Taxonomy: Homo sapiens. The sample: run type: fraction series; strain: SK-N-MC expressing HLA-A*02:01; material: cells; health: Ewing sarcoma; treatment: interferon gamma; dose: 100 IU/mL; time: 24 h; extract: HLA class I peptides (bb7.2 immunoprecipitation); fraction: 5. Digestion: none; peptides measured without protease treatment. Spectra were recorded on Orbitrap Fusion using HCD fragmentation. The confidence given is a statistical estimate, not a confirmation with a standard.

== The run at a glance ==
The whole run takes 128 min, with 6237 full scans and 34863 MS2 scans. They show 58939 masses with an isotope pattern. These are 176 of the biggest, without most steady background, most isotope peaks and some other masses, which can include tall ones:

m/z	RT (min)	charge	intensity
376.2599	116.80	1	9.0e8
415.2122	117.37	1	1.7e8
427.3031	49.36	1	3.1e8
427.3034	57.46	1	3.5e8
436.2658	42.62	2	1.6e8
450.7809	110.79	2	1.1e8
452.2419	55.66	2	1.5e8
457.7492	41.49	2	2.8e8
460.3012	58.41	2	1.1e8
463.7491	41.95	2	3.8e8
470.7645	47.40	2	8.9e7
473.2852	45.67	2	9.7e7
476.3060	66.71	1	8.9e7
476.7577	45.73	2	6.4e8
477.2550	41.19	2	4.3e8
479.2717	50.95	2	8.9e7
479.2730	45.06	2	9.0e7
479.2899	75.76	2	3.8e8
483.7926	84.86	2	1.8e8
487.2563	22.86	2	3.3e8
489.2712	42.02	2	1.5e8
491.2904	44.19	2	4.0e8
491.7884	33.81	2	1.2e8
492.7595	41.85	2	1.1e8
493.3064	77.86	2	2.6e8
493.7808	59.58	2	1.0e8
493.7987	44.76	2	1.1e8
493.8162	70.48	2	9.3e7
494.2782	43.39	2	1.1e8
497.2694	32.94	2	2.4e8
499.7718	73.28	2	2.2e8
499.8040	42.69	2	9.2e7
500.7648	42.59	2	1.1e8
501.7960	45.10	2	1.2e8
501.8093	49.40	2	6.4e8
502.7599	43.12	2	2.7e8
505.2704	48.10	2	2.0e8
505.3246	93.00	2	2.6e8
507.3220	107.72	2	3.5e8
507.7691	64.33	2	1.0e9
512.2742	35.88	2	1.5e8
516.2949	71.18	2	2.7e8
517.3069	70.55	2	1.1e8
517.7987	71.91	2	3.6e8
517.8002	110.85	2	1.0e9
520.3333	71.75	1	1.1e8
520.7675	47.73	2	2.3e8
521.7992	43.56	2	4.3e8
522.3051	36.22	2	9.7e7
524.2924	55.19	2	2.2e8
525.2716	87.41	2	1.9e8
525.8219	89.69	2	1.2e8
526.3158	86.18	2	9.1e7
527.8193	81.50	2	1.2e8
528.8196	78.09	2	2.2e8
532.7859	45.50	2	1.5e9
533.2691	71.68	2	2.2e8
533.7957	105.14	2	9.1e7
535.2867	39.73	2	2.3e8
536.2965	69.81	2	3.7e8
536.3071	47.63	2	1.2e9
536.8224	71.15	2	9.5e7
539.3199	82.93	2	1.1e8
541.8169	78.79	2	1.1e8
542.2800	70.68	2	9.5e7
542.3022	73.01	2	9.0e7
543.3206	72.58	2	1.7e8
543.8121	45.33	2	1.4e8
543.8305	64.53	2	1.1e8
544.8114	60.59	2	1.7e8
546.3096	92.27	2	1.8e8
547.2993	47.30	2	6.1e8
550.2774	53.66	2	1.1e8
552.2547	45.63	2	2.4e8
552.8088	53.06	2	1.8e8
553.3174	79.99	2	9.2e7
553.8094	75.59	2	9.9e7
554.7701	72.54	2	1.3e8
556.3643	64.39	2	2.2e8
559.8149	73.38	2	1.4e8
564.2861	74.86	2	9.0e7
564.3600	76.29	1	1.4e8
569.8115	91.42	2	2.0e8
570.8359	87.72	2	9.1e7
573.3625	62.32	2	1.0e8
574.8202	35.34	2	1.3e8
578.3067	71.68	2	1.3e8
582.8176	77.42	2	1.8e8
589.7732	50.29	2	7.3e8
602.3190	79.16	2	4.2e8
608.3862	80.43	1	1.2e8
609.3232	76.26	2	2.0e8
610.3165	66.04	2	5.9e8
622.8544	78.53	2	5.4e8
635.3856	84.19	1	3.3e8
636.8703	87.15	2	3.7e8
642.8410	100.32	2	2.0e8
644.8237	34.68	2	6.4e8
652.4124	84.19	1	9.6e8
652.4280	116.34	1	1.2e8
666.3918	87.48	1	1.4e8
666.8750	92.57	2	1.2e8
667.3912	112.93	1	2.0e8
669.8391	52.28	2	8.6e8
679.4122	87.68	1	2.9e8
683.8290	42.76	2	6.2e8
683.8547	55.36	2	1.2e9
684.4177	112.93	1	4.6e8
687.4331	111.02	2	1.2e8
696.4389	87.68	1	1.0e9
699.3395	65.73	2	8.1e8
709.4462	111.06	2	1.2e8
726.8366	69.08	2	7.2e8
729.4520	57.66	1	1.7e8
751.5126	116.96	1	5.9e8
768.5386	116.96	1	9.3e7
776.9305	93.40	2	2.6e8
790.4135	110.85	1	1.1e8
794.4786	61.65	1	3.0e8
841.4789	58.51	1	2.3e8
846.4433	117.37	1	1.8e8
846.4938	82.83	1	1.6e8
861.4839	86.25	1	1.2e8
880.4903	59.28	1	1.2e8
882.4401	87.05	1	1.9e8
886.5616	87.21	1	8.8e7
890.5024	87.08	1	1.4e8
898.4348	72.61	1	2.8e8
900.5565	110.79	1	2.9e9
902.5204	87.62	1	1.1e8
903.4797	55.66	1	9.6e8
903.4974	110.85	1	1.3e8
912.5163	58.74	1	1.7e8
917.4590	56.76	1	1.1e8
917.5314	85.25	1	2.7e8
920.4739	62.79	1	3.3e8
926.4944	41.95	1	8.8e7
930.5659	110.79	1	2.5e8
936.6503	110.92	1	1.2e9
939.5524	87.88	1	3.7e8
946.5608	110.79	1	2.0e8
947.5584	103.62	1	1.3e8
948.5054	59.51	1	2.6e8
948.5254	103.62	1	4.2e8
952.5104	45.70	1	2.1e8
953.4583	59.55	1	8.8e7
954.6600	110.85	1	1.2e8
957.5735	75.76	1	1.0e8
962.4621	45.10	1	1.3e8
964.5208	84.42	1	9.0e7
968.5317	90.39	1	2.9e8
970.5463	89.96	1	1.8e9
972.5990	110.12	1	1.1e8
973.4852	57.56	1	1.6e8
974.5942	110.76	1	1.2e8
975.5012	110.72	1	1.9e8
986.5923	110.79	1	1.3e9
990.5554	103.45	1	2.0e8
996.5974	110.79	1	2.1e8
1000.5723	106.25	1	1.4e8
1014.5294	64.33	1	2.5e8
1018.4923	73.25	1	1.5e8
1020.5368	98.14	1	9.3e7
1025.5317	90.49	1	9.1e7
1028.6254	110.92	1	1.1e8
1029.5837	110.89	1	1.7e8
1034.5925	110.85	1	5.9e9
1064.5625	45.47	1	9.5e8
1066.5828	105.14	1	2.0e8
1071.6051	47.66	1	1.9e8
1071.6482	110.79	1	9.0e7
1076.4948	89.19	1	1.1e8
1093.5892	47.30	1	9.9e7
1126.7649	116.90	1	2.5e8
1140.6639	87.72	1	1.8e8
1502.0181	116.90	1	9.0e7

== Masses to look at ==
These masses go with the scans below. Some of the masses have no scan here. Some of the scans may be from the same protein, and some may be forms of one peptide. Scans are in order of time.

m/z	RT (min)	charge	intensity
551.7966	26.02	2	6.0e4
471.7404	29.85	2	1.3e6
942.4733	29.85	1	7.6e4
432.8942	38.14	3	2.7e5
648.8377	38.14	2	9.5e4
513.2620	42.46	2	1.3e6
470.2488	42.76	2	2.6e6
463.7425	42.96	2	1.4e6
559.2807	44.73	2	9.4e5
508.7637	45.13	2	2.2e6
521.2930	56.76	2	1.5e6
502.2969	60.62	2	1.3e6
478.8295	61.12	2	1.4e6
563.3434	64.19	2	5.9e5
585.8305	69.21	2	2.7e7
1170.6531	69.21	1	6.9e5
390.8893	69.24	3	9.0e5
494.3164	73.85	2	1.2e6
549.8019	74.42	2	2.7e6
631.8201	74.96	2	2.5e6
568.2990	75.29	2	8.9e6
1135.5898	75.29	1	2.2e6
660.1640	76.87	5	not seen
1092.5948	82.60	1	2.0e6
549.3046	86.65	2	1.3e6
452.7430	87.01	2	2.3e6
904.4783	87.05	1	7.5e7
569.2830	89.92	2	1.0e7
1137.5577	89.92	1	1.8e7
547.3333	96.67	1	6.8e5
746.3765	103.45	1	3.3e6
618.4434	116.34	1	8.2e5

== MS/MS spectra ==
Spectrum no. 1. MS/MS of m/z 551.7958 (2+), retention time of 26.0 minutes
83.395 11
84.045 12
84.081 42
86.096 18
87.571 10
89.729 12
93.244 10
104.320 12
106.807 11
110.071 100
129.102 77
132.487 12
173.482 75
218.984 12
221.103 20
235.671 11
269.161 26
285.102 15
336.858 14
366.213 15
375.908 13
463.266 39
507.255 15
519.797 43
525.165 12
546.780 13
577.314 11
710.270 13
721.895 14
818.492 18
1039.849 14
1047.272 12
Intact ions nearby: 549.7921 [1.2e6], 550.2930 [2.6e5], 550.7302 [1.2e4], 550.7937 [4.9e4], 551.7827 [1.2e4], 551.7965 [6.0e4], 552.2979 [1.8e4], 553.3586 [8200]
Proposed peptide: HM[+15.9949]IKNPPHL - 0.99
Peak identities: 84.081 imm. K-NH3 | 86.096 imm. L/I | 110.071 imm. H | 221.103 b2-CH4SO | 269.161 y2 | 285.102 b2 | 366.213 y3 | 463.266 y4 | 519.797 precursor-CH4SO^2+ | 577.314 y5 | 818.492 y7

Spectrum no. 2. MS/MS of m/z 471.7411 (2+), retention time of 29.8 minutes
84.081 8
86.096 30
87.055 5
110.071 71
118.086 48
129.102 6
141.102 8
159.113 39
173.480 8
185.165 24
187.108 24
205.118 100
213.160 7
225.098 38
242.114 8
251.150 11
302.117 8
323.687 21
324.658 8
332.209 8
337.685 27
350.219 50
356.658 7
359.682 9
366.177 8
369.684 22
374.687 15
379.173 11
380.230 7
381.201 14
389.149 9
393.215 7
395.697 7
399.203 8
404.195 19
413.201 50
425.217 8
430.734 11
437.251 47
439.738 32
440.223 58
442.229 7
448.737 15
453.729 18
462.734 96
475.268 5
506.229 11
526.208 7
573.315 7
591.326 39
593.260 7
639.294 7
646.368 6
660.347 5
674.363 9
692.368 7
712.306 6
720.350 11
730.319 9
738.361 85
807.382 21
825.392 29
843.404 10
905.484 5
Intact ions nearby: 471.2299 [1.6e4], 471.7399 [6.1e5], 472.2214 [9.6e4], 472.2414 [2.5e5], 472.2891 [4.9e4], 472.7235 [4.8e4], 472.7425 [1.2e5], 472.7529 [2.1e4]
Proposed peptide: VLHSPGM[+15.9949]SV - 0.99
Peak identities: 86.096 imm. L/I | 110.071 imm. H | 118.086 y1 | 185.165 a2 | 187.108 y2-H2O | 205.118 y2 | 213.160 b2 | 225.098 int HS | 242.114 int SPG | 251.150 int LH | 302.117 int PGM[+15.9949] | 332.209 b3-H2O | 350.219 b3 | 356.658 y7-H2O^2+ | 369.684 b7^2+ | 379.173 int HSPG | 389.149 int SPGM[+15.9949] | 404.195 b8-H2O^2+ | 413.201 b8^2+ | 437.251 b4 | 439.738 precursor-CH4SO^2+ | 442.229 y5-CH4SO | 462.734 precursor-H2O^2+ | 506.229 y5 | 573.315 b6-H2O | 591.326 b6 | 593.260 y6 | 674.363 b7-CH4SO | 712.306 y7-H2O | 720.350 b7-H2O | 730.319 y7 | 738.361 b7 | 807.382 b8-H2O | 825.392 b8 | 843.404 y8

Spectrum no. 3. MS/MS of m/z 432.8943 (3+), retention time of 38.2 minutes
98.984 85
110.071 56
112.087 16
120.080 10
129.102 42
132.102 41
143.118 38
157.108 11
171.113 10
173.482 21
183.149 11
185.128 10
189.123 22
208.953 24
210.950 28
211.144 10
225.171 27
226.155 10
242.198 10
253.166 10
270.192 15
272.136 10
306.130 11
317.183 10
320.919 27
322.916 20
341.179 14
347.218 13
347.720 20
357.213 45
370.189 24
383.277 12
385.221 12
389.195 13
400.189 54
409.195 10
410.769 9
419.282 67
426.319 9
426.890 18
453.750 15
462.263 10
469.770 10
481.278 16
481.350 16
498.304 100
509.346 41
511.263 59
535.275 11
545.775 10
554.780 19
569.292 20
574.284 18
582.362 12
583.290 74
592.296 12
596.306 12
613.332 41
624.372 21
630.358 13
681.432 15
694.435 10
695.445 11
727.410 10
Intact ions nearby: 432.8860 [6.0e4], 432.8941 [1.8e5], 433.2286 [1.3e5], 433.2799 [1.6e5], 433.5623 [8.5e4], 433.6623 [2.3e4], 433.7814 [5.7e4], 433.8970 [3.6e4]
Proposed peptide: RLLDDRHDSGL - 0.99
Peak identities: 110.071 imm. H | 112.087 imm. R-NH3 | 132.102 y1 | 171.113 y2-H2O | 189.123 y2 | 242.198 a2 | 253.166 b2-NH3 | 270.192 b2 | 272.136 int DR | 383.277 b3 | 385.221 b6^2+ | 400.189 y7^2+ | 409.195 int DRH | 426.890 precursor-H2O^3+ | 453.750 b7^2+ | 481.278 b4-NH3 | 498.304 b4 | 511.263 b8^2+ | 545.775 b9-H2O^2+ | 554.780 b9^2+ | 574.284 b10-H2O^2+ | 583.290 b10^2+ | 596.306 b5-NH3 | 613.332 b5

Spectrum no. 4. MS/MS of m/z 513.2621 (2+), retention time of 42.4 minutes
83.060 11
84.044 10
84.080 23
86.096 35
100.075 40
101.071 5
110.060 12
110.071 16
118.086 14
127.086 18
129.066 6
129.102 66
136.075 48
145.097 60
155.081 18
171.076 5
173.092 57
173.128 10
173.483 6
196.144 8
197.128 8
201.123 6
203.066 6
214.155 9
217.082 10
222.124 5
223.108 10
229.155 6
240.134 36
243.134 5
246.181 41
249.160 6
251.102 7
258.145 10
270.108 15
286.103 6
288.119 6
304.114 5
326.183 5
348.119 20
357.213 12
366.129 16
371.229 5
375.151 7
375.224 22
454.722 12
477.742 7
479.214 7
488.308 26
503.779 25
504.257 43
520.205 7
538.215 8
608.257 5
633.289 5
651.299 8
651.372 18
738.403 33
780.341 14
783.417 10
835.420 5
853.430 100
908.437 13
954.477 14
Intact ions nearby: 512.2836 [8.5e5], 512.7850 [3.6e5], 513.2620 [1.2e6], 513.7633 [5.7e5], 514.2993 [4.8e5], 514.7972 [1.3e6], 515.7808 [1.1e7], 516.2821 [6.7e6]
Proposed peptide: ATDSYIEKV - 0.99
Peak identities: 84.044 imm. E-H2O | 84.080 imm. K-NH3 | 86.096 imm. L/I | 100.075 y1-H2O | 118.086 y1 | 136.075 imm. Y | 145.097 a2 | 155.081 b2-H2O | 173.092 b2 | 203.066 int DS | 217.082 int TD | 223.108 int SY-CO | 229.155 y2-NH3 | 240.134 int EK-H2O | 243.134 int IE | 246.181 y2 | 251.102 int SY | 258.145 int EK | 270.108 b3-H2O | 286.103 int TDS-H2O | 288.119 b3 | 304.114 int TDS | 348.119 int DSY-H2O | 357.213 y3-H2O | 366.129 int DSY | 371.229 int IEK | 375.151 b4 | 375.224 y3 | 454.722 b8^2+ | 477.742 y8^2+ | 479.214 int DSYI | 488.308 y4 | 504.257 precursor-H2O^2+ | 520.205 b5-H2O | 538.215 b5 | 633.289 b6-H2O | 651.299 b6 | 651.372 y5 | 738.403 y6 | 780.341 b7 | 835.420 y7-H2O | 853.430 y7 | 908.437 b8 | 954.477 y8

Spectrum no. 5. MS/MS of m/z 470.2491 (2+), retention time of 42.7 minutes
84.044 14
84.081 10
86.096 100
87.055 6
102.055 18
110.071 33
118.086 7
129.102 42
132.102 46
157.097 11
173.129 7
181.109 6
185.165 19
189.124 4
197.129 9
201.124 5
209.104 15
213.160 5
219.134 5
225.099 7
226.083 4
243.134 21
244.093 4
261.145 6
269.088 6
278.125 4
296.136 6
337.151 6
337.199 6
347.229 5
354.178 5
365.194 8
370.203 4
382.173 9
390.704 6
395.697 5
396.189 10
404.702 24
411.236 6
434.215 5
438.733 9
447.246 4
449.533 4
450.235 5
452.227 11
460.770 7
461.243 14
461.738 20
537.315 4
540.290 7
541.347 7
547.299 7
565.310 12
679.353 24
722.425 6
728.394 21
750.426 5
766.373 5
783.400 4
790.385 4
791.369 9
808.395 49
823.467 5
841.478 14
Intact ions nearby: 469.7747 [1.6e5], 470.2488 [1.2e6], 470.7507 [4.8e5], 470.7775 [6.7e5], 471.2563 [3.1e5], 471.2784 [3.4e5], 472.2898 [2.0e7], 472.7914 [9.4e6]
Proposed peptide: GVAHSINEL - 0.99
Peak identities: 84.044 imm. E-H2O | 86.096 imm. L/I | 87.055 imm. N | 102.055 imm. E | 110.071 imm. H | 129.102 a2 | 132.102 y1 | 157.097 b2 | 173.129 int SI-CO | 181.109 int AH-CO | 201.124 int SI | 209.104 int AH | 225.099 int HS | 226.083 int NE-H2O | 243.134 y2-H2O | 244.093 int NE | 261.145 y2 | 278.125 int AHS-H2O | 296.136 int AHS | 337.199 a4 | 365.194 b4 | 395.697 b8-H2O^2+ | 396.189 b8-NH3^2+ | 404.702 b8^2+ | 434.215 b5-H2O | 452.227 b5 | 461.243 precursor-H2O^2+ | 461.738 precursor-NH3^2+ | 537.315 a6 | 547.299 b6-H2O | 565.310 b6 | 679.353 b7 | 766.373 y7-NH3 | 783.400 y7 | 790.385 b8-H2O | 791.369 b8-NH3 | 808.395 b8

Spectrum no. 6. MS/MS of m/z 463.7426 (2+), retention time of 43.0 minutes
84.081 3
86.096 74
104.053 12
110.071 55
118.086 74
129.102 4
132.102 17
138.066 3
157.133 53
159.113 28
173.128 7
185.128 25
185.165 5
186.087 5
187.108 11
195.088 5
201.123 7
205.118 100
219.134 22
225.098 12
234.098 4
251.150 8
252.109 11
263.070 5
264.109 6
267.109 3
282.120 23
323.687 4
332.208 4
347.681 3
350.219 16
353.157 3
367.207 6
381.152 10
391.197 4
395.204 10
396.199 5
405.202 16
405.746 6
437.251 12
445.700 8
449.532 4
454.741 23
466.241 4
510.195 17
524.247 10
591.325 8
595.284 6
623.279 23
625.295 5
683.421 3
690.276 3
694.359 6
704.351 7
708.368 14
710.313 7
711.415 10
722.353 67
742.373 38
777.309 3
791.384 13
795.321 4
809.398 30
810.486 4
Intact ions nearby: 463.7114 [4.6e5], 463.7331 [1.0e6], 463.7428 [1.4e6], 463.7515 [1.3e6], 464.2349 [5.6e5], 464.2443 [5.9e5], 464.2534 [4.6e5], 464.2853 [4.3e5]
Relative to scan 2, the neutral mass is about 16.00 Da lighter. The peaks in common include that scan's b3, b4, b6, y1 and y2. Shifted by that mass, divided by the ion's charge: scan 2's b8 to 809.398, b8^2+ to 405.202.
Proposed peptide: VLHSPGMSV - 0.99
Peak identities: 86.096 imm. L/I | 104.053 imm. M | 110.071 imm. H | 118.086 y1 | 185.165 a2 | 187.108 y2-H2O | 205.118 y2 | 225.098 int HS | 251.150 int LH | 332.208 b3-H2O | 350.219 b3 | 396.199 b8-H2O^2+ | 405.202 b8^2+ | 437.251 b4 | 454.741 precursor-H2O^2+ | 591.325 b6 | 704.351 b7-H2O | 791.384 b8-H2O | 809.398 b8

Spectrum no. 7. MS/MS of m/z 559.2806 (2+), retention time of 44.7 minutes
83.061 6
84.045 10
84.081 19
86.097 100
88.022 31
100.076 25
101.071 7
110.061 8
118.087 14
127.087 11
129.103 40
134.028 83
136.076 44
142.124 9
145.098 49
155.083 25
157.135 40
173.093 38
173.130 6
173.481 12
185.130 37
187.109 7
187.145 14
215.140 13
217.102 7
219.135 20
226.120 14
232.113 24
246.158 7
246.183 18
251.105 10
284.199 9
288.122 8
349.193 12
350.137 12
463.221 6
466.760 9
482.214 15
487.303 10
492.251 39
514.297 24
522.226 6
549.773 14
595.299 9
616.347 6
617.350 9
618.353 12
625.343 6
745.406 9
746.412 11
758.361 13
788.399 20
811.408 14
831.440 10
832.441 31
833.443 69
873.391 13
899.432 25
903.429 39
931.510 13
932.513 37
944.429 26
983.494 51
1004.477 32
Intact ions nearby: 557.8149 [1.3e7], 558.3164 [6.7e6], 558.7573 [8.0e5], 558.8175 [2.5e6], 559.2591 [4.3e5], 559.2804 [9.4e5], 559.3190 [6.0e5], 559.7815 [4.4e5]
Proposed peptide: ITDSRYYTV - 0.99
Peak identities: 86.097 imm. L/I | 100.076 y1-H2O | 118.087 y1 | 136.076 imm. Y | 187.145 a2 | 215.140 b2 | 219.135 y2 | 788.399 y6 | 899.432 b7 | 903.429 y7 | 1004.477 y8
Looks chimeric with: ALVSQELQRA (2+, m/z 557.82): 185.130 b2 | 246.158 y2 | 284.199 b3 | 487.303 y4 | 616.347 y5 | 831.440 y7

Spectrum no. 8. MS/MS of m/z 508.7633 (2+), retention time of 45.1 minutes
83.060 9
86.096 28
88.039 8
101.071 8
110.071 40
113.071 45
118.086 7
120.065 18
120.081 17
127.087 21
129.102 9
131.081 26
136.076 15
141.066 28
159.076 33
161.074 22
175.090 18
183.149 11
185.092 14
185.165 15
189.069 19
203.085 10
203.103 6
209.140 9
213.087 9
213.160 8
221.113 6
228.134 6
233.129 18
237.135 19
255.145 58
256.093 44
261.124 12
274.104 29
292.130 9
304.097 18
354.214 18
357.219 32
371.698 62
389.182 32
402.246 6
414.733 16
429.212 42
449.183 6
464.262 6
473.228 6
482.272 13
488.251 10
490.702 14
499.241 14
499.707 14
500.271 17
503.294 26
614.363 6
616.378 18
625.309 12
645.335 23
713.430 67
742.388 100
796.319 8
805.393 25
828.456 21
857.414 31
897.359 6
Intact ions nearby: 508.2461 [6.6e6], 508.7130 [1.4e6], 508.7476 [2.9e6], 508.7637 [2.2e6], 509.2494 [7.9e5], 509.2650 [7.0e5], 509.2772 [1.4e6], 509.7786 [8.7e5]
Proposed peptide: GMDPITRQV - 0.99
Peak identities: 86.096 imm. L/I | 88.039 imm. D | 101.071 imm. Q | 118.086 y1 | 161.074 a2 | 189.069 b2 | 228.134 y2-H2O | 304.097 b3 | 357.219 y6^2+ | 402.246 y3 | 414.733 y7^2+ | 503.294 y4 | 616.378 y5 | 713.430 y6 | 828.456 y7
Looks chimeric with: ASDPYQVHV (2+, m/z 508.25): 159.076 b2 | 255.145 y2 | 274.104 b3 | 354.214 y3 | 482.272 y4 | 645.335 y5 | 742.388 y6 | 857.414 y7

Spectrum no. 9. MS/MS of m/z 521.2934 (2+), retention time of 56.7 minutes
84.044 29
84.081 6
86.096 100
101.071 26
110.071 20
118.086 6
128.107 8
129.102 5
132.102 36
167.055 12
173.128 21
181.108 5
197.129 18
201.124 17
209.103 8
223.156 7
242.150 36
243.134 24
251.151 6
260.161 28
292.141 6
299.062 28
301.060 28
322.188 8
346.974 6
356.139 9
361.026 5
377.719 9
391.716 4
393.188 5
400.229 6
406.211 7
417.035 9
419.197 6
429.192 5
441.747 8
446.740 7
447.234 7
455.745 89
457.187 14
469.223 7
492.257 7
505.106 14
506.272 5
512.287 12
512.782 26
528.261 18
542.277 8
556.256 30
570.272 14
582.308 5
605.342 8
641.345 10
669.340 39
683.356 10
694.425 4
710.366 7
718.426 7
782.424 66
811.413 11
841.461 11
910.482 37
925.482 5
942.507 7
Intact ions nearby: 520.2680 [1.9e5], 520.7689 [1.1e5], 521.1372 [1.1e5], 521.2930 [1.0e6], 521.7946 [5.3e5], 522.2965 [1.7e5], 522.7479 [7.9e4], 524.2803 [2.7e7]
Proposed peptide: VTM[+15.9949]AHIIQI - 0.99
Peak identities: 84.044 imm. Q-NH3 | 86.096 imm. L/I | 101.071 imm. Q | 110.071 imm. H | 132.102 y1 | 173.128 a2 | 181.108 int AH-CO | 201.124 b2 | 209.103 int AH | 223.156 int HI-CO | 242.150 y2-H2O | 243.134 y2-NH3 | 251.151 int HI | 260.161 y2 | 322.188 int AHI | 356.139 int M[+15.9949]AH | 391.716 b7^2+ | 419.197 b4 | 446.740 b8-H2O^2+ | 447.234 b8-NH3^2+ | 455.745 b8^2+ | 457.187 int TM[+15.9949]AH | 469.223 int M[+15.9949]AHI | 492.257 b5-CH4SO | 512.287 precursor-H2O^2+ | 512.782 precursor-NH3^2+ | 528.261 a5 | 556.256 b5 | 605.342 b6-CH4SO | 641.345 a6 | 669.340 b6 | 694.425 y6 | 718.426 b7-CH4SO | 782.424 b7 | 841.461 y7 | 910.482 b8 | 925.482 y8-NH3 | 942.507 y8

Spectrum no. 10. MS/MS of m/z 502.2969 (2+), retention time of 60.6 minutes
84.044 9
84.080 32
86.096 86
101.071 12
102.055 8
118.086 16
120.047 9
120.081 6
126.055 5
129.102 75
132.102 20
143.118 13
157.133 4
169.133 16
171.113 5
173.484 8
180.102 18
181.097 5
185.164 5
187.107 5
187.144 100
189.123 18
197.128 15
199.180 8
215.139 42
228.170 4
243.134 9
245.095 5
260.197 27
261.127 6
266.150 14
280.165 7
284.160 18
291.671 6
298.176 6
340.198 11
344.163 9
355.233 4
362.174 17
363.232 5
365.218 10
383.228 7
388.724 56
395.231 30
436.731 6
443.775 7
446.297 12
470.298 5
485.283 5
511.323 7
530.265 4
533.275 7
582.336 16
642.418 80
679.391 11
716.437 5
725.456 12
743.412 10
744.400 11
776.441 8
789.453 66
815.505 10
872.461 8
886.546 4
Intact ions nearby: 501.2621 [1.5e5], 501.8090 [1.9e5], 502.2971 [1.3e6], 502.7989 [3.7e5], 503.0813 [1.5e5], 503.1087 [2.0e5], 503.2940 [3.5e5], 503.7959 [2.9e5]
Proposed peptide: TLM[+15.9949]PVSVKL - 0.99
Peak identities: 84.080 imm. K-NH3 | 86.096 imm. L/I | 132.102 y1 | 187.107 int VS | 187.144 a2 | 197.128 b2-H2O | 215.139 b2 | 228.170 int VK | 245.095 int M[+15.9949]P | 260.197 y2 | 261.127 int LM[+15.9949] | 266.150 int PVS-H2O | 284.160 int PVS | 298.176 b3-CH4SO | 344.163 b3-H2O | 362.174 b3 | 363.232 y7-CH4SO^2+ | 383.228 int PVSV | 395.231 y7^2+ | 446.297 y4 | 470.298 precursor-CH4SO^2+ | 511.323 int PVSVK | 642.418 y6 | 725.456 y7-CH4SO | 744.400 b7 | 789.453 y7

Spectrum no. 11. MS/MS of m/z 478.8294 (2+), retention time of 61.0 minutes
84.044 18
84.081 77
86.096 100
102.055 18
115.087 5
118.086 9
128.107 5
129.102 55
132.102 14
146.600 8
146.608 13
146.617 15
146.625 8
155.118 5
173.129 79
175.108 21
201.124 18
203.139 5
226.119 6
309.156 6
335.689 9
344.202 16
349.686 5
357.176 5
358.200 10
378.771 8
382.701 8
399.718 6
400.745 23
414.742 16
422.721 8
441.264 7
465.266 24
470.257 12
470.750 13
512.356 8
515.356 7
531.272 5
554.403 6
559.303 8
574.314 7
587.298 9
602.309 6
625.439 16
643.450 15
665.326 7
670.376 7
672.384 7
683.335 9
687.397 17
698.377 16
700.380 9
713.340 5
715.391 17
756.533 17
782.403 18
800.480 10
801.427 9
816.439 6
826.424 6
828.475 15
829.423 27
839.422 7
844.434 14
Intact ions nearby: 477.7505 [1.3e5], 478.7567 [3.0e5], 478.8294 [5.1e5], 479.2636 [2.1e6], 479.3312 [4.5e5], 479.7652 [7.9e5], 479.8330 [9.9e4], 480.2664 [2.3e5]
Proposed peptide: SIIKKLAAL - 0.90; alternatively SILKGVLKV - 0.05
Peak identities, taking the likeliest candidate: 84.081 imm. K-NH3 | 86.096 imm. L/I | 132.102 y1 | 173.129 a2 | 201.124 b2 | 203.139 y2 | 378.771 y7^2+ | 515.356 y5 | 643.450 y6 | 756.533 y7
Looks chimeric with: QLDPQTVGV (2+, m/z 478.76): 118.086 y1 | 175.108 y2 | 357.176 b3 | 683.335 b6 | 782.403 b7 | 839.422 b8

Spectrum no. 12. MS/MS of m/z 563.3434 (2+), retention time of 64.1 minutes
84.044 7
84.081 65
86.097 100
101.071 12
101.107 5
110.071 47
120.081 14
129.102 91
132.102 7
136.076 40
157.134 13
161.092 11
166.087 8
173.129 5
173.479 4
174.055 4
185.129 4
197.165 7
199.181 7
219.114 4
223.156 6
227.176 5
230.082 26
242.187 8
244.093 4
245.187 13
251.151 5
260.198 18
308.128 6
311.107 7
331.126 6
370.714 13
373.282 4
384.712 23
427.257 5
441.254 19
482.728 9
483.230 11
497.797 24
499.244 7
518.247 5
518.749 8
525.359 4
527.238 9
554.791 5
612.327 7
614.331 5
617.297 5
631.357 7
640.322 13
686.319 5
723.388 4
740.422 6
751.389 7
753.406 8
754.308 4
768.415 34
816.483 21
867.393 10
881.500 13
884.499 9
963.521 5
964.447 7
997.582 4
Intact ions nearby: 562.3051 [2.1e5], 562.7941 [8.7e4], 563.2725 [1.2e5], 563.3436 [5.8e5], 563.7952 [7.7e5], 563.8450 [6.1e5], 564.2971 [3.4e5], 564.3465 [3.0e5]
Proposed peptide: KIFNQHILL - 0.99
Peak identities: 84.044 imm. Q-NH3 | 84.081 imm. K-NH3 | 86.097 imm. L/I | 101.071 imm. Q | 101.107 a1 | 110.071 imm. H | 120.081 imm. F | 132.102 y1 | 227.176 y2-H2O | 242.187 b2 | 245.187 y2 | 384.712 b6^2+ | 441.254 b7^2+ | 497.797 b8^2+ | 527.238 int FNQH | 614.331 b5-NH3 | 631.357 b5 | 740.422 a6 | 751.389 b6-NH3 | 768.415 b6 | 881.500 b7 | 884.499 y7 | 997.582 y8

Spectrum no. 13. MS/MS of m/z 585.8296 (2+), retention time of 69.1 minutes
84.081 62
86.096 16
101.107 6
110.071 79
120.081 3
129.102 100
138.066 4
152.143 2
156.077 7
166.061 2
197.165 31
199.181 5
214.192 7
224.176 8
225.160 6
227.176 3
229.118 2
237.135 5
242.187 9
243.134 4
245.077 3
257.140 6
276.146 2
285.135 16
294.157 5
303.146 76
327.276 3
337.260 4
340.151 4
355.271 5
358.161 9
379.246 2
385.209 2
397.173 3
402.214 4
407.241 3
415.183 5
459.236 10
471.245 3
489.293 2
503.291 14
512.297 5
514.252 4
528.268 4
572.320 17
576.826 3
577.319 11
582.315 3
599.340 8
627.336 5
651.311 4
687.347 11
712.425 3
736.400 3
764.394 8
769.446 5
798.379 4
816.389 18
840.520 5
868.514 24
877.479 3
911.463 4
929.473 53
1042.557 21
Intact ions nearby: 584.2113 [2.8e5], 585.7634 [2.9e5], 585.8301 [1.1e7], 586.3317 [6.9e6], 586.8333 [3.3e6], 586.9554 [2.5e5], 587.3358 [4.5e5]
Proposed peptide: KIIEDLGVHF - 0.99
Peak identities: 84.081 imm. K-NH3 | 86.096 imm. L/I | 101.107 a1 | 110.071 imm. H | 120.081 imm. F | 199.181 int II-CO | 214.192 a2 | 224.176 b2-H2O | 225.160 b2-NH3 | 227.176 int II | 229.118 int DL | 237.135 int VH | 242.187 b2 | 243.134 int IE | 245.077 int ED | 285.135 y2-H2O | 294.157 int GVH | 303.146 y2 | 327.276 a3 | 337.260 b3-H2O | 340.151 int IED-H2O | 355.271 b3 | 358.161 int IED | 385.209 int DLGV | 402.214 y3 | 407.241 int LGVH | 415.183 int EDLG | 459.236 y4 | 471.245 int IIED | 503.291 b9^2+ | 572.320 y5 | 576.826 precursor-H2O^2+ | 577.319 precursor-NH3^2+ | 582.315 b5-NH3 | 599.340 b5 | 687.347 y6 | 712.425 b6 | 769.446 b7 | 798.379 y7-H2O | 816.389 y7 | 840.520 a8 | 868.514 b8 | 911.463 y8-H2O | 929.473 y8 | 1042.557 y9

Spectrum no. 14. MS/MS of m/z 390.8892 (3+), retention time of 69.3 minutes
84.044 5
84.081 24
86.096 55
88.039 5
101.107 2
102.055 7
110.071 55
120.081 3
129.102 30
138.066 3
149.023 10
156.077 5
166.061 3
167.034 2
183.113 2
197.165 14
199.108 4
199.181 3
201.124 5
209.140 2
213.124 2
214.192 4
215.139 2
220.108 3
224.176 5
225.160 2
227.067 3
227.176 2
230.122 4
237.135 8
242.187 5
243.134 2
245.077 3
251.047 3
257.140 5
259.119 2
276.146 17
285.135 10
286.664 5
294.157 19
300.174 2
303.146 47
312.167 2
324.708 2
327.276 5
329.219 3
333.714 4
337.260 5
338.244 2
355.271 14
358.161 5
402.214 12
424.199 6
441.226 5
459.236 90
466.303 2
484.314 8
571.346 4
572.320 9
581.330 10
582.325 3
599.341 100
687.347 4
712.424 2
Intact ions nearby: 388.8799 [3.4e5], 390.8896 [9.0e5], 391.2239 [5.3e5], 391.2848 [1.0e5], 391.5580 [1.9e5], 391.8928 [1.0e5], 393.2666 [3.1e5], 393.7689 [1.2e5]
Same neutral mass as scan 13, in a different charge state and at about the same time. Recurring here: that scan's b3, b5, b6, y2, y3, y4, y5 and y6.
Proposed peptide: KIIEDLGVHF - 0.99
Peak identities: 84.044 imm. E-H2O | 84.081 imm. K-NH3 | 86.096 imm. L/I | 88.039 imm. D | 101.107 a1 | 102.055 imm. E | 110.071 imm. H | 120.081 imm. F | 199.181 int II-CO | 209.140 int VH-CO | 214.192 a2 | 215.139 int IE-CO | 224.176 b2-H2O | 225.160 b2-NH3 | 227.067 int ED-H2O | 227.176 int II | 230.122 y4^2+ | 237.135 int VH | 242.187 b2 | 243.134 int IE | 245.077 int ED | 285.135 y2-H2O | 286.664 y5^2+ | 294.157 int GVH | 300.174 b5^2+ | 303.146 y2 | 327.276 a3 | 337.260 b3-H2O | 338.244 b3-NH3 | 355.271 b3 | 358.161 int IED | 402.214 y3 | 441.226 y4-H2O | 459.236 y4 | 466.303 b4-H2O | 484.314 b4 | 571.346 a5 | 572.320 y5 | 581.330 b5-H2O | 599.341 b5 | 687.347 y6 | 712.424 b6

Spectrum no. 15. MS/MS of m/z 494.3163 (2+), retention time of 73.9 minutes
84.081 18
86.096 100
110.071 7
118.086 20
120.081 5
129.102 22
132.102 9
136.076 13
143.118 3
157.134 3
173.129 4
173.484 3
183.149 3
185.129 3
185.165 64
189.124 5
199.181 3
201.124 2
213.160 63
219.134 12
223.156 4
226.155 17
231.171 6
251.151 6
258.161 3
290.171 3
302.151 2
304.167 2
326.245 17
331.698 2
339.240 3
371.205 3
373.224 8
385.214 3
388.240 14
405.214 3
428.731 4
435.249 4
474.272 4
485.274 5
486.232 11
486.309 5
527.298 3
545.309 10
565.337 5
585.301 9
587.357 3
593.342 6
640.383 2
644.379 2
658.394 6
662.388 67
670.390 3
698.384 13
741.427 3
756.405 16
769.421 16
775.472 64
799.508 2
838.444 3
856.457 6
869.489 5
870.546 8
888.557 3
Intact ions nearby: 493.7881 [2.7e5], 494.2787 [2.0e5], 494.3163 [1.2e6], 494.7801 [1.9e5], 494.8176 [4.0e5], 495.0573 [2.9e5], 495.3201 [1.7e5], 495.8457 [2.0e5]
Proposed peptide: VILPKFTAV - 0.99
Peak identities: 84.081 imm. K-NH3 | 86.096 imm. L/I | 118.086 y1 | 120.081 imm. F | 185.165 a2 | 189.124 y2 | 213.160 b2 | 226.155 int PK | 290.171 y3 | 326.245 b3 | 331.698 y6^2+ | 339.240 int LPK | 373.224 int PKF | 388.240 y7^2+ | 474.272 int PKFT | 486.309 int LPKF | 545.309 int PKFTA | 565.337 y5 | 644.379 y6-H2O | 662.388 y6 | 775.472 y7 | 799.508 b7 | 870.546 b8 | 888.557 y8
Looks chimeric with: RVDDVLASL (2+, m/z 494.28): 132.102 y1 | 219.134 y2 | 371.205 b3 | 486.232 b4 | 585.301 b5 | 698.384 b6 | 769.421 b7 | 856.457 b8

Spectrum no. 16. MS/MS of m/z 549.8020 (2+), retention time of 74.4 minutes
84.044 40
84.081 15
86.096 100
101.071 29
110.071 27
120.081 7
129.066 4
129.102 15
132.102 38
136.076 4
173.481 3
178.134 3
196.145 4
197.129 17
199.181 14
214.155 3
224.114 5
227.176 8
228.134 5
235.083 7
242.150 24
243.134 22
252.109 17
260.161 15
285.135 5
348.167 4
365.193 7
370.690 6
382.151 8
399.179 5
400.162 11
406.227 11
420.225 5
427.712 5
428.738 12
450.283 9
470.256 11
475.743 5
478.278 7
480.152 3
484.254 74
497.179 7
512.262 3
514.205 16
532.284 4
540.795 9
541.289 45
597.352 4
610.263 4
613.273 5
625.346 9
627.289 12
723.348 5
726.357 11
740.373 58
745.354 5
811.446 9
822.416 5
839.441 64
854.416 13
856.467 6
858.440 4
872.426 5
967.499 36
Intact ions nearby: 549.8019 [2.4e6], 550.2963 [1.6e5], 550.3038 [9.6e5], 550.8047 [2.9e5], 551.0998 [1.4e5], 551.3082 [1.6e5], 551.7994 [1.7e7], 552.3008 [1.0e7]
Proposed peptide: ILNHFDVQL - 0.99
Peak identities: 84.044 imm. Q-NH3 | 86.096 imm. L/I | 101.071 imm. Q | 110.071 imm. H | 120.081 imm. F | 132.102 y1 | 199.181 a2 | 224.114 int NH-CO | 227.176 b2 | 228.134 int LN | 242.150 y2-H2O | 243.134 y2-NH3 | 252.109 int NH | 260.161 y2 | 285.135 int HF | 365.193 int LNH | 370.690 b6^2+ | 399.179 int NHF | 400.162 int HFD | 420.225 b7^2+ | 427.712 y7-H2O^2+ | 450.283 a4 | 475.743 b8-NH3^2+ | 478.278 b4 | 484.254 b8^2+ | 512.262 int LNHF | 514.205 int NHFD | 540.795 precursor-H2O^2+ | 541.289 precursor-NH3^2+ | 597.352 a5 | 625.346 b5 | 723.348 b6-NH3 | 740.373 b6 | 811.446 a7 | 822.416 b7-NH3 | 839.441 b7 | 854.416 y7-H2O | 872.426 y7 | 967.499 b8

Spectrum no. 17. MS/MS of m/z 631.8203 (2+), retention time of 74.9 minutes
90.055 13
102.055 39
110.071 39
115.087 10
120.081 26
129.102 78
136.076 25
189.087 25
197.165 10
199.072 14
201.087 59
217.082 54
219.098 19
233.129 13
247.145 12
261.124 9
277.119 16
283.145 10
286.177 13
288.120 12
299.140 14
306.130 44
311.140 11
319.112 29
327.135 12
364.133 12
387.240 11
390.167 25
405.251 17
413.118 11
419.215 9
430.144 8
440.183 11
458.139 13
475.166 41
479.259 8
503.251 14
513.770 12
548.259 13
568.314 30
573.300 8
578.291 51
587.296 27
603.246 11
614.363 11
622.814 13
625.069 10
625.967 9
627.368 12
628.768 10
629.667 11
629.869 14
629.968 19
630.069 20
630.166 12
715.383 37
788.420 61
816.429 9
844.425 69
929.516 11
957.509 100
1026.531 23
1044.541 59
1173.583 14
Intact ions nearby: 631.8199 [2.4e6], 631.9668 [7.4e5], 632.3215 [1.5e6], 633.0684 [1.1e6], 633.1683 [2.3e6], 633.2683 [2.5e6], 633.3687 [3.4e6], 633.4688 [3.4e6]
Proposed peptide: KLYYFEISEA - 0.99
Peak identities: 90.055 y1 | 102.055 imm. E | 120.081 imm. F | 136.076 imm. Y | 189.087 int SE-CO | 199.072 int SE-H2O | 201.087 y2-H2O | 217.082 int SE | 219.098 y2 | 277.119 int FE | 283.145 int YF-CO | 288.120 y3-H2O | 299.140 int YY-CO | 306.130 y3 | 311.140 int YF | 327.135 int YY | 387.240 b3-H2O | 405.251 b3 | 419.215 y4 | 440.183 int YFE | 479.259 b7^2+ | 513.770 b8-H2O^2+ | 548.259 y5 | 568.314 b4 | 578.291 b9-H2O^2+ | 587.296 b9^2+ | 603.246 int YYFE | 622.814 precursor-H2O^2+ | 715.383 b5 | 816.429 a6 | 844.425 b6 | 929.516 a7 | 957.509 b7 | 1026.531 b8-H2O | 1044.541 b8 | 1173.583 b9

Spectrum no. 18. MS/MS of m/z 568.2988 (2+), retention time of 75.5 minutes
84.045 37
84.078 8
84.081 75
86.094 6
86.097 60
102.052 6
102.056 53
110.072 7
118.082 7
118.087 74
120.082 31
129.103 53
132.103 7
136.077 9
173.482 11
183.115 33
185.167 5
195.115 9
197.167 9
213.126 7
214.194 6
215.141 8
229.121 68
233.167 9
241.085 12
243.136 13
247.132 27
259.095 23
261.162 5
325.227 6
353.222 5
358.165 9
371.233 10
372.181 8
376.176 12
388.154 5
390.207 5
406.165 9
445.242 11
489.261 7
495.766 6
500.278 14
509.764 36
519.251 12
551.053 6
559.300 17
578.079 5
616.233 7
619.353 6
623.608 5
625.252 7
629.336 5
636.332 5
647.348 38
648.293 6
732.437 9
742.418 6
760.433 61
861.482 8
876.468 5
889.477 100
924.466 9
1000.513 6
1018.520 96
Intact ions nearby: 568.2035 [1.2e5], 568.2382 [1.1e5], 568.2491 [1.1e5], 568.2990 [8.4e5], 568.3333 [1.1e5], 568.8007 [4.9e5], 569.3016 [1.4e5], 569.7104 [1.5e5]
Proposed peptide: KIEEFLEEV - 0.99
Peak identities: 84.045 imm. E-H2O | 84.081 imm. K-NH3 | 86.097 imm. L/I | 102.056 imm. E | 118.087 y1 | 120.082 imm. F | 214.194 a2 | 215.141 int IE-CO | 229.121 y2-H2O | 233.167 int FL-CO | 241.085 int EE-H2O | 243.136 int IE | 247.132 y2 | 259.095 int EE | 261.162 int FL | 353.222 b3-H2O | 358.165 y3-H2O | 371.233 b3 | 372.181 int IEE | 376.176 y3 | 388.154 int EEF-H2O | 390.207 int EFL | 406.165 int EEF | 445.242 b7^2+ | 489.261 y4 | 500.278 b4 | 509.764 b8^2+ | 519.251 int IEEF | 559.300 precursor-H2O^2+ | 619.353 a5 | 629.336 b5-H2O | 636.332 y5 | 647.348 b5 | 732.437 a6 | 742.418 b6-H2O | 760.433 b6 | 861.482 a7 | 889.477 b7 | 1000.513 b8-H2O | 1018.520 b8

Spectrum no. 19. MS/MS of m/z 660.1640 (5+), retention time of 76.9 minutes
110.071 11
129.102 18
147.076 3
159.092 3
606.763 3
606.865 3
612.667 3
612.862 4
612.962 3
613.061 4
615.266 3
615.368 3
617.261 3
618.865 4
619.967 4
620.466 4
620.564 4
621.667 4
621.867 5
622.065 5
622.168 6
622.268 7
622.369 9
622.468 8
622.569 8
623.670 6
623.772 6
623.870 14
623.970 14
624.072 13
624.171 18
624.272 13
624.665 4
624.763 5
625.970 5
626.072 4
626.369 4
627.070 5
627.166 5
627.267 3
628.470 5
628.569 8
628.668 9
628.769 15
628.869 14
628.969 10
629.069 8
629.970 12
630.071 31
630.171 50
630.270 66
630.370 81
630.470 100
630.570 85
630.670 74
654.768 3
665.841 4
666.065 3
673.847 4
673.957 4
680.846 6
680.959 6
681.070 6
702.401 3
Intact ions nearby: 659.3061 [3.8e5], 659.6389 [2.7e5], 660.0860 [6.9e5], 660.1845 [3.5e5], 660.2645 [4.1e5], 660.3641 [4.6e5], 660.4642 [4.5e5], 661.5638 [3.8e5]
Proposed peptide: no peptide assigned

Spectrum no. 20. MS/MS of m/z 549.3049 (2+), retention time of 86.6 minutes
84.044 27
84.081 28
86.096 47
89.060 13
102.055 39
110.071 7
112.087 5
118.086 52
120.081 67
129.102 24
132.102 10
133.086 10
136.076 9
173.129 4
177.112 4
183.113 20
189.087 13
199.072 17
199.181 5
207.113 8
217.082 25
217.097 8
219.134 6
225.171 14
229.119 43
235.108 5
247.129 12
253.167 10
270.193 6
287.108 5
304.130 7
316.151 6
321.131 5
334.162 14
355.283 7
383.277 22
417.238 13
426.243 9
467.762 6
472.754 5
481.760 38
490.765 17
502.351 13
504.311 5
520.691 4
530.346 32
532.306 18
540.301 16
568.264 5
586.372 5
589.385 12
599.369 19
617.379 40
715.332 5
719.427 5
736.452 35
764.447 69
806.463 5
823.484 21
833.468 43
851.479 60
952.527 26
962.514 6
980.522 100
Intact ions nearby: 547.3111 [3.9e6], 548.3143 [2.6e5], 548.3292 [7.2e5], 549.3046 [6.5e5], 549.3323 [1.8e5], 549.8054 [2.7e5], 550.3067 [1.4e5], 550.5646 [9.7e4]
Proposed peptide: RLIFSFSEV - 0.99
Peak identities: 84.044 imm. E-H2O | 86.096 imm. L/I | 102.055 imm. E | 112.087 imm. R-NH3 | 118.086 y1 | 120.081 imm. F | 189.087 int SE-CO | 199.072 int SE-H2O | 207.113 int FS-CO | 217.082 int SE | 217.097 int FS-H2O | 229.119 y2-H2O | 235.108 int FS | 247.129 y2 | 253.167 b2-NH3 | 270.193 b2 | 316.151 y3-H2O | 334.162 y3 | 355.283 a3 | 383.277 b3 | 417.238 b7-H2O^2+ | 426.243 b7^2+ | 481.760 b8-H2O^2+ | 490.765 b8^2+ | 502.351 a4 | 530.346 b4 | 540.301 precursor-H2O^2+ | 568.264 y5 | 589.385 a5 | 599.369 b5-H2O | 617.379 b5 | 715.332 y6 | 736.452 a6 | 764.447 b6 | 823.484 a7 | 833.468 b7-H2O | 851.479 b7 | 952.527 a8 | 962.514 b8-H2O | 980.522 b8

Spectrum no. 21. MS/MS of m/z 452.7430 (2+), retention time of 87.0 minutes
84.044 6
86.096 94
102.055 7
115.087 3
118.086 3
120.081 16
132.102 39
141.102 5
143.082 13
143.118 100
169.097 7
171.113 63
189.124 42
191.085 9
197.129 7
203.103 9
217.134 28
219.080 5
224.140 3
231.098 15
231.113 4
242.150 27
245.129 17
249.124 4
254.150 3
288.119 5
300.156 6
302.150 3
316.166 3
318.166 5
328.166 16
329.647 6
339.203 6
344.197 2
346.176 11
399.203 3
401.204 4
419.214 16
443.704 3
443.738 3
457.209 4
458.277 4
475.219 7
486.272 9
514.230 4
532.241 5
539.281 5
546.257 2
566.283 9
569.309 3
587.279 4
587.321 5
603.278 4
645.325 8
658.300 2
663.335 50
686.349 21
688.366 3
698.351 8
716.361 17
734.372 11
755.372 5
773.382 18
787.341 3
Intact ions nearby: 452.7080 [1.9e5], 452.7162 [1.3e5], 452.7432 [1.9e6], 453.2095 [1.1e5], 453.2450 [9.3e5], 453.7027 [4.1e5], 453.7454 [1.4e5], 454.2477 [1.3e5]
Proposed peptide: GLAPFTEGI - 0.99
Peak identities: 84.044 imm. E-H2O | 86.096 imm. L/I | 102.055 imm. E | 120.081 imm. F | 132.102 y1 | 141.102 int AP-CO | 143.118 a2 | 169.097 int AP | 171.113 b2 | 189.124 y2 | 203.103 int TE-CO | 217.134 int PF-CO | 224.140 b3-H2O | 231.098 int TE | 231.113 int FT-H2O | 242.150 b3 | 245.129 int PF | 249.124 int FT | 288.119 int TEG | 300.156 y3-H2O | 316.166 int APF | 318.166 y3 | 328.166 int PFT-H2O | 339.203 b4 | 346.176 int PFT | 401.204 y4-H2O | 419.214 y4 | 443.738 precursor-H2O^2+ | 458.277 a5 | 475.219 int PFTE | 486.272 b5 | 532.241 int PFTEG | 566.283 y5 | 569.309 b6-H2O | 587.321 b6 | 645.325 y6-H2O | 663.335 y6 | 688.366 a7 | 698.351 b7-H2O | 716.361 b7 | 734.372 y7 | 755.372 b8-H2O | 773.382 b8

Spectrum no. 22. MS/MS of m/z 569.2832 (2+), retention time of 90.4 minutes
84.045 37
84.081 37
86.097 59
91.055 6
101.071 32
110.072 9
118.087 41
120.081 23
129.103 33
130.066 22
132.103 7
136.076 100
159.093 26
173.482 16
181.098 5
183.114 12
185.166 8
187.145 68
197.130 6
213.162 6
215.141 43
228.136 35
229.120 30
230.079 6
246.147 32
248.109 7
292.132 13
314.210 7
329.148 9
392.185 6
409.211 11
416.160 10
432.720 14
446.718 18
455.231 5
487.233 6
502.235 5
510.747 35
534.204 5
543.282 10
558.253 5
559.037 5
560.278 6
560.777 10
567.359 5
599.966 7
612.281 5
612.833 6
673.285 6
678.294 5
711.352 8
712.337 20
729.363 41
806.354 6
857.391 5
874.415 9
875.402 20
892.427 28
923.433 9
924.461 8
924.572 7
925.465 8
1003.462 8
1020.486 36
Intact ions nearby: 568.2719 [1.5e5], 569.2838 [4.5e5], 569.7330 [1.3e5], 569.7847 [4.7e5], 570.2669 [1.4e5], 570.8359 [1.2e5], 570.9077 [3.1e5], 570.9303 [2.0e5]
Proposed peptide: TLVDNWYQV - 0.99
Peak identities: 84.045 imm. Q-NH3 | 86.097 imm. L/I | 101.071 imm. Q | 118.087 y1 | 136.076 imm. Y | 159.093 imm. W | 185.166 int LV-CO | 187.145 a2 | 197.130 b2-H2O | 213.162 int LV | 215.141 b2 | 228.136 y2-H2O | 229.120 y2-NH3 | 230.079 int DN | 246.147 y2 | 292.132 int YQ | 314.210 b3 | 329.148 int VDN | 392.185 y3-NH3 | 409.211 y3 | 416.160 int DNW | 543.282 b5 | 560.278 precursor-H2O^2+ | 560.777 precursor-NH3^2+ | 711.352 b6-H2O | 712.337 b6-NH3 | 729.363 b6 | 806.354 y6-H2O | 874.415 b7-H2O | 875.402 b7-NH3 | 892.427 b7 | 923.433 y7 | 1003.462 b8-NH3 | 1020.486 b8

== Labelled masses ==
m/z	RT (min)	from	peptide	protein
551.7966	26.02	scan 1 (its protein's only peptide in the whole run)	HM[+15.9949]IKNPPHL	USP42 (rests on one peptide)
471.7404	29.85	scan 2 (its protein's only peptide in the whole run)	VLHSPGM[+15.9949]SV	NUP37 (rests on one peptide)
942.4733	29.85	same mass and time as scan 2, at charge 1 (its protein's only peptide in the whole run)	VLHSPGM[+15.9949]SV	NUP37 (rests on one peptide)
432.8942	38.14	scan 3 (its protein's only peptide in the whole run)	RLLDDRHDSGL	NFKBIA (rests on one peptide)
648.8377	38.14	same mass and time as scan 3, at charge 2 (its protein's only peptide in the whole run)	RLLDDRHDSGL	NFKBIA (rests on one peptide)
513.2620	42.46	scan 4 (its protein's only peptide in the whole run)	ATDSYIEKV	POLR3B (rests on one peptide)
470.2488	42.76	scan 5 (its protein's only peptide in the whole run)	GVAHSINEL	PIP4K2C (rests on one peptide)
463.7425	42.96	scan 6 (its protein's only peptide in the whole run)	VLHSPGMSV	NUP37 (rests on one peptide)
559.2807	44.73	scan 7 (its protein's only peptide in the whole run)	ITDSRYYTV	NEO1 (rests on one peptide)
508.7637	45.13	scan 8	GMDPITRQV	UBR2
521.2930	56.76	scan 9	VTM[+15.9949]AHIIQI	UBR2
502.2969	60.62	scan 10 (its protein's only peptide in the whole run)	TLM[+15.9949]PVSVKL	ZBTB49 (rests on one peptide)
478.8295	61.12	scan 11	SIIKKLAAL	UTP20
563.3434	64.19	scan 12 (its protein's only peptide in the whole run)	KIFNQHILL	ZNF713 (rests on one peptide)
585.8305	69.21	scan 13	KIIEDLGVHF	UTP20
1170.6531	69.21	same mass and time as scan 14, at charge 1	KIIEDLGVHF	UTP20
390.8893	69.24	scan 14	KIIEDLGVHF	UTP20
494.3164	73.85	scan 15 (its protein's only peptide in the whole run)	VILPKFTAV	SERPINE2 (rests on one peptide)
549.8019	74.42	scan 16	ILNHFDVQL	UTP20
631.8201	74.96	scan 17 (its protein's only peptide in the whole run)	KLYYFEISEA	FAT4 (rests on one peptide)
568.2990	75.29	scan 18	KIEEFLEEV	CLIC4
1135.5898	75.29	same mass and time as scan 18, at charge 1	KIEEFLEEV	CLIC4
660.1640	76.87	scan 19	unknown	-
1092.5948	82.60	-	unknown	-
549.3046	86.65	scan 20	RLIFSFSEV	UTP20
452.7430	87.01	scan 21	GLAPFTEGI	APOL2
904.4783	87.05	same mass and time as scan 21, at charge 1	GLAPFTEGI	APOL2
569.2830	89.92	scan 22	TLVDNWYQV	APOL2
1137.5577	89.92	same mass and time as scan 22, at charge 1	TLVDNWYQV	APOL2
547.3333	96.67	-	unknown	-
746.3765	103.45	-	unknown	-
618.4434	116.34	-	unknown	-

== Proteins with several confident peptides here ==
- Scans 8 and 9: 2 peptides of E3 ubiquitin-protein ligase UBR2 (UBR2, Q8IWV8). These scans cover residues 516-524 and 1448-1456 of its 1755 residues.
- Scans 11, 13, 14, 16 and 20: 4 peptides of Small subunit processome component 20 homolog (UTP20, O75691). These scans cover residues 400-408, 652-660, 1499-1507 and 1871-1880 of its 2785 residues.
- Scans 21 and 22: 2 peptides of Apolipoprotein L2 (APOL2, Q9BQE5). These scans cover residues 136-144 and 208-216 of its 337 residues.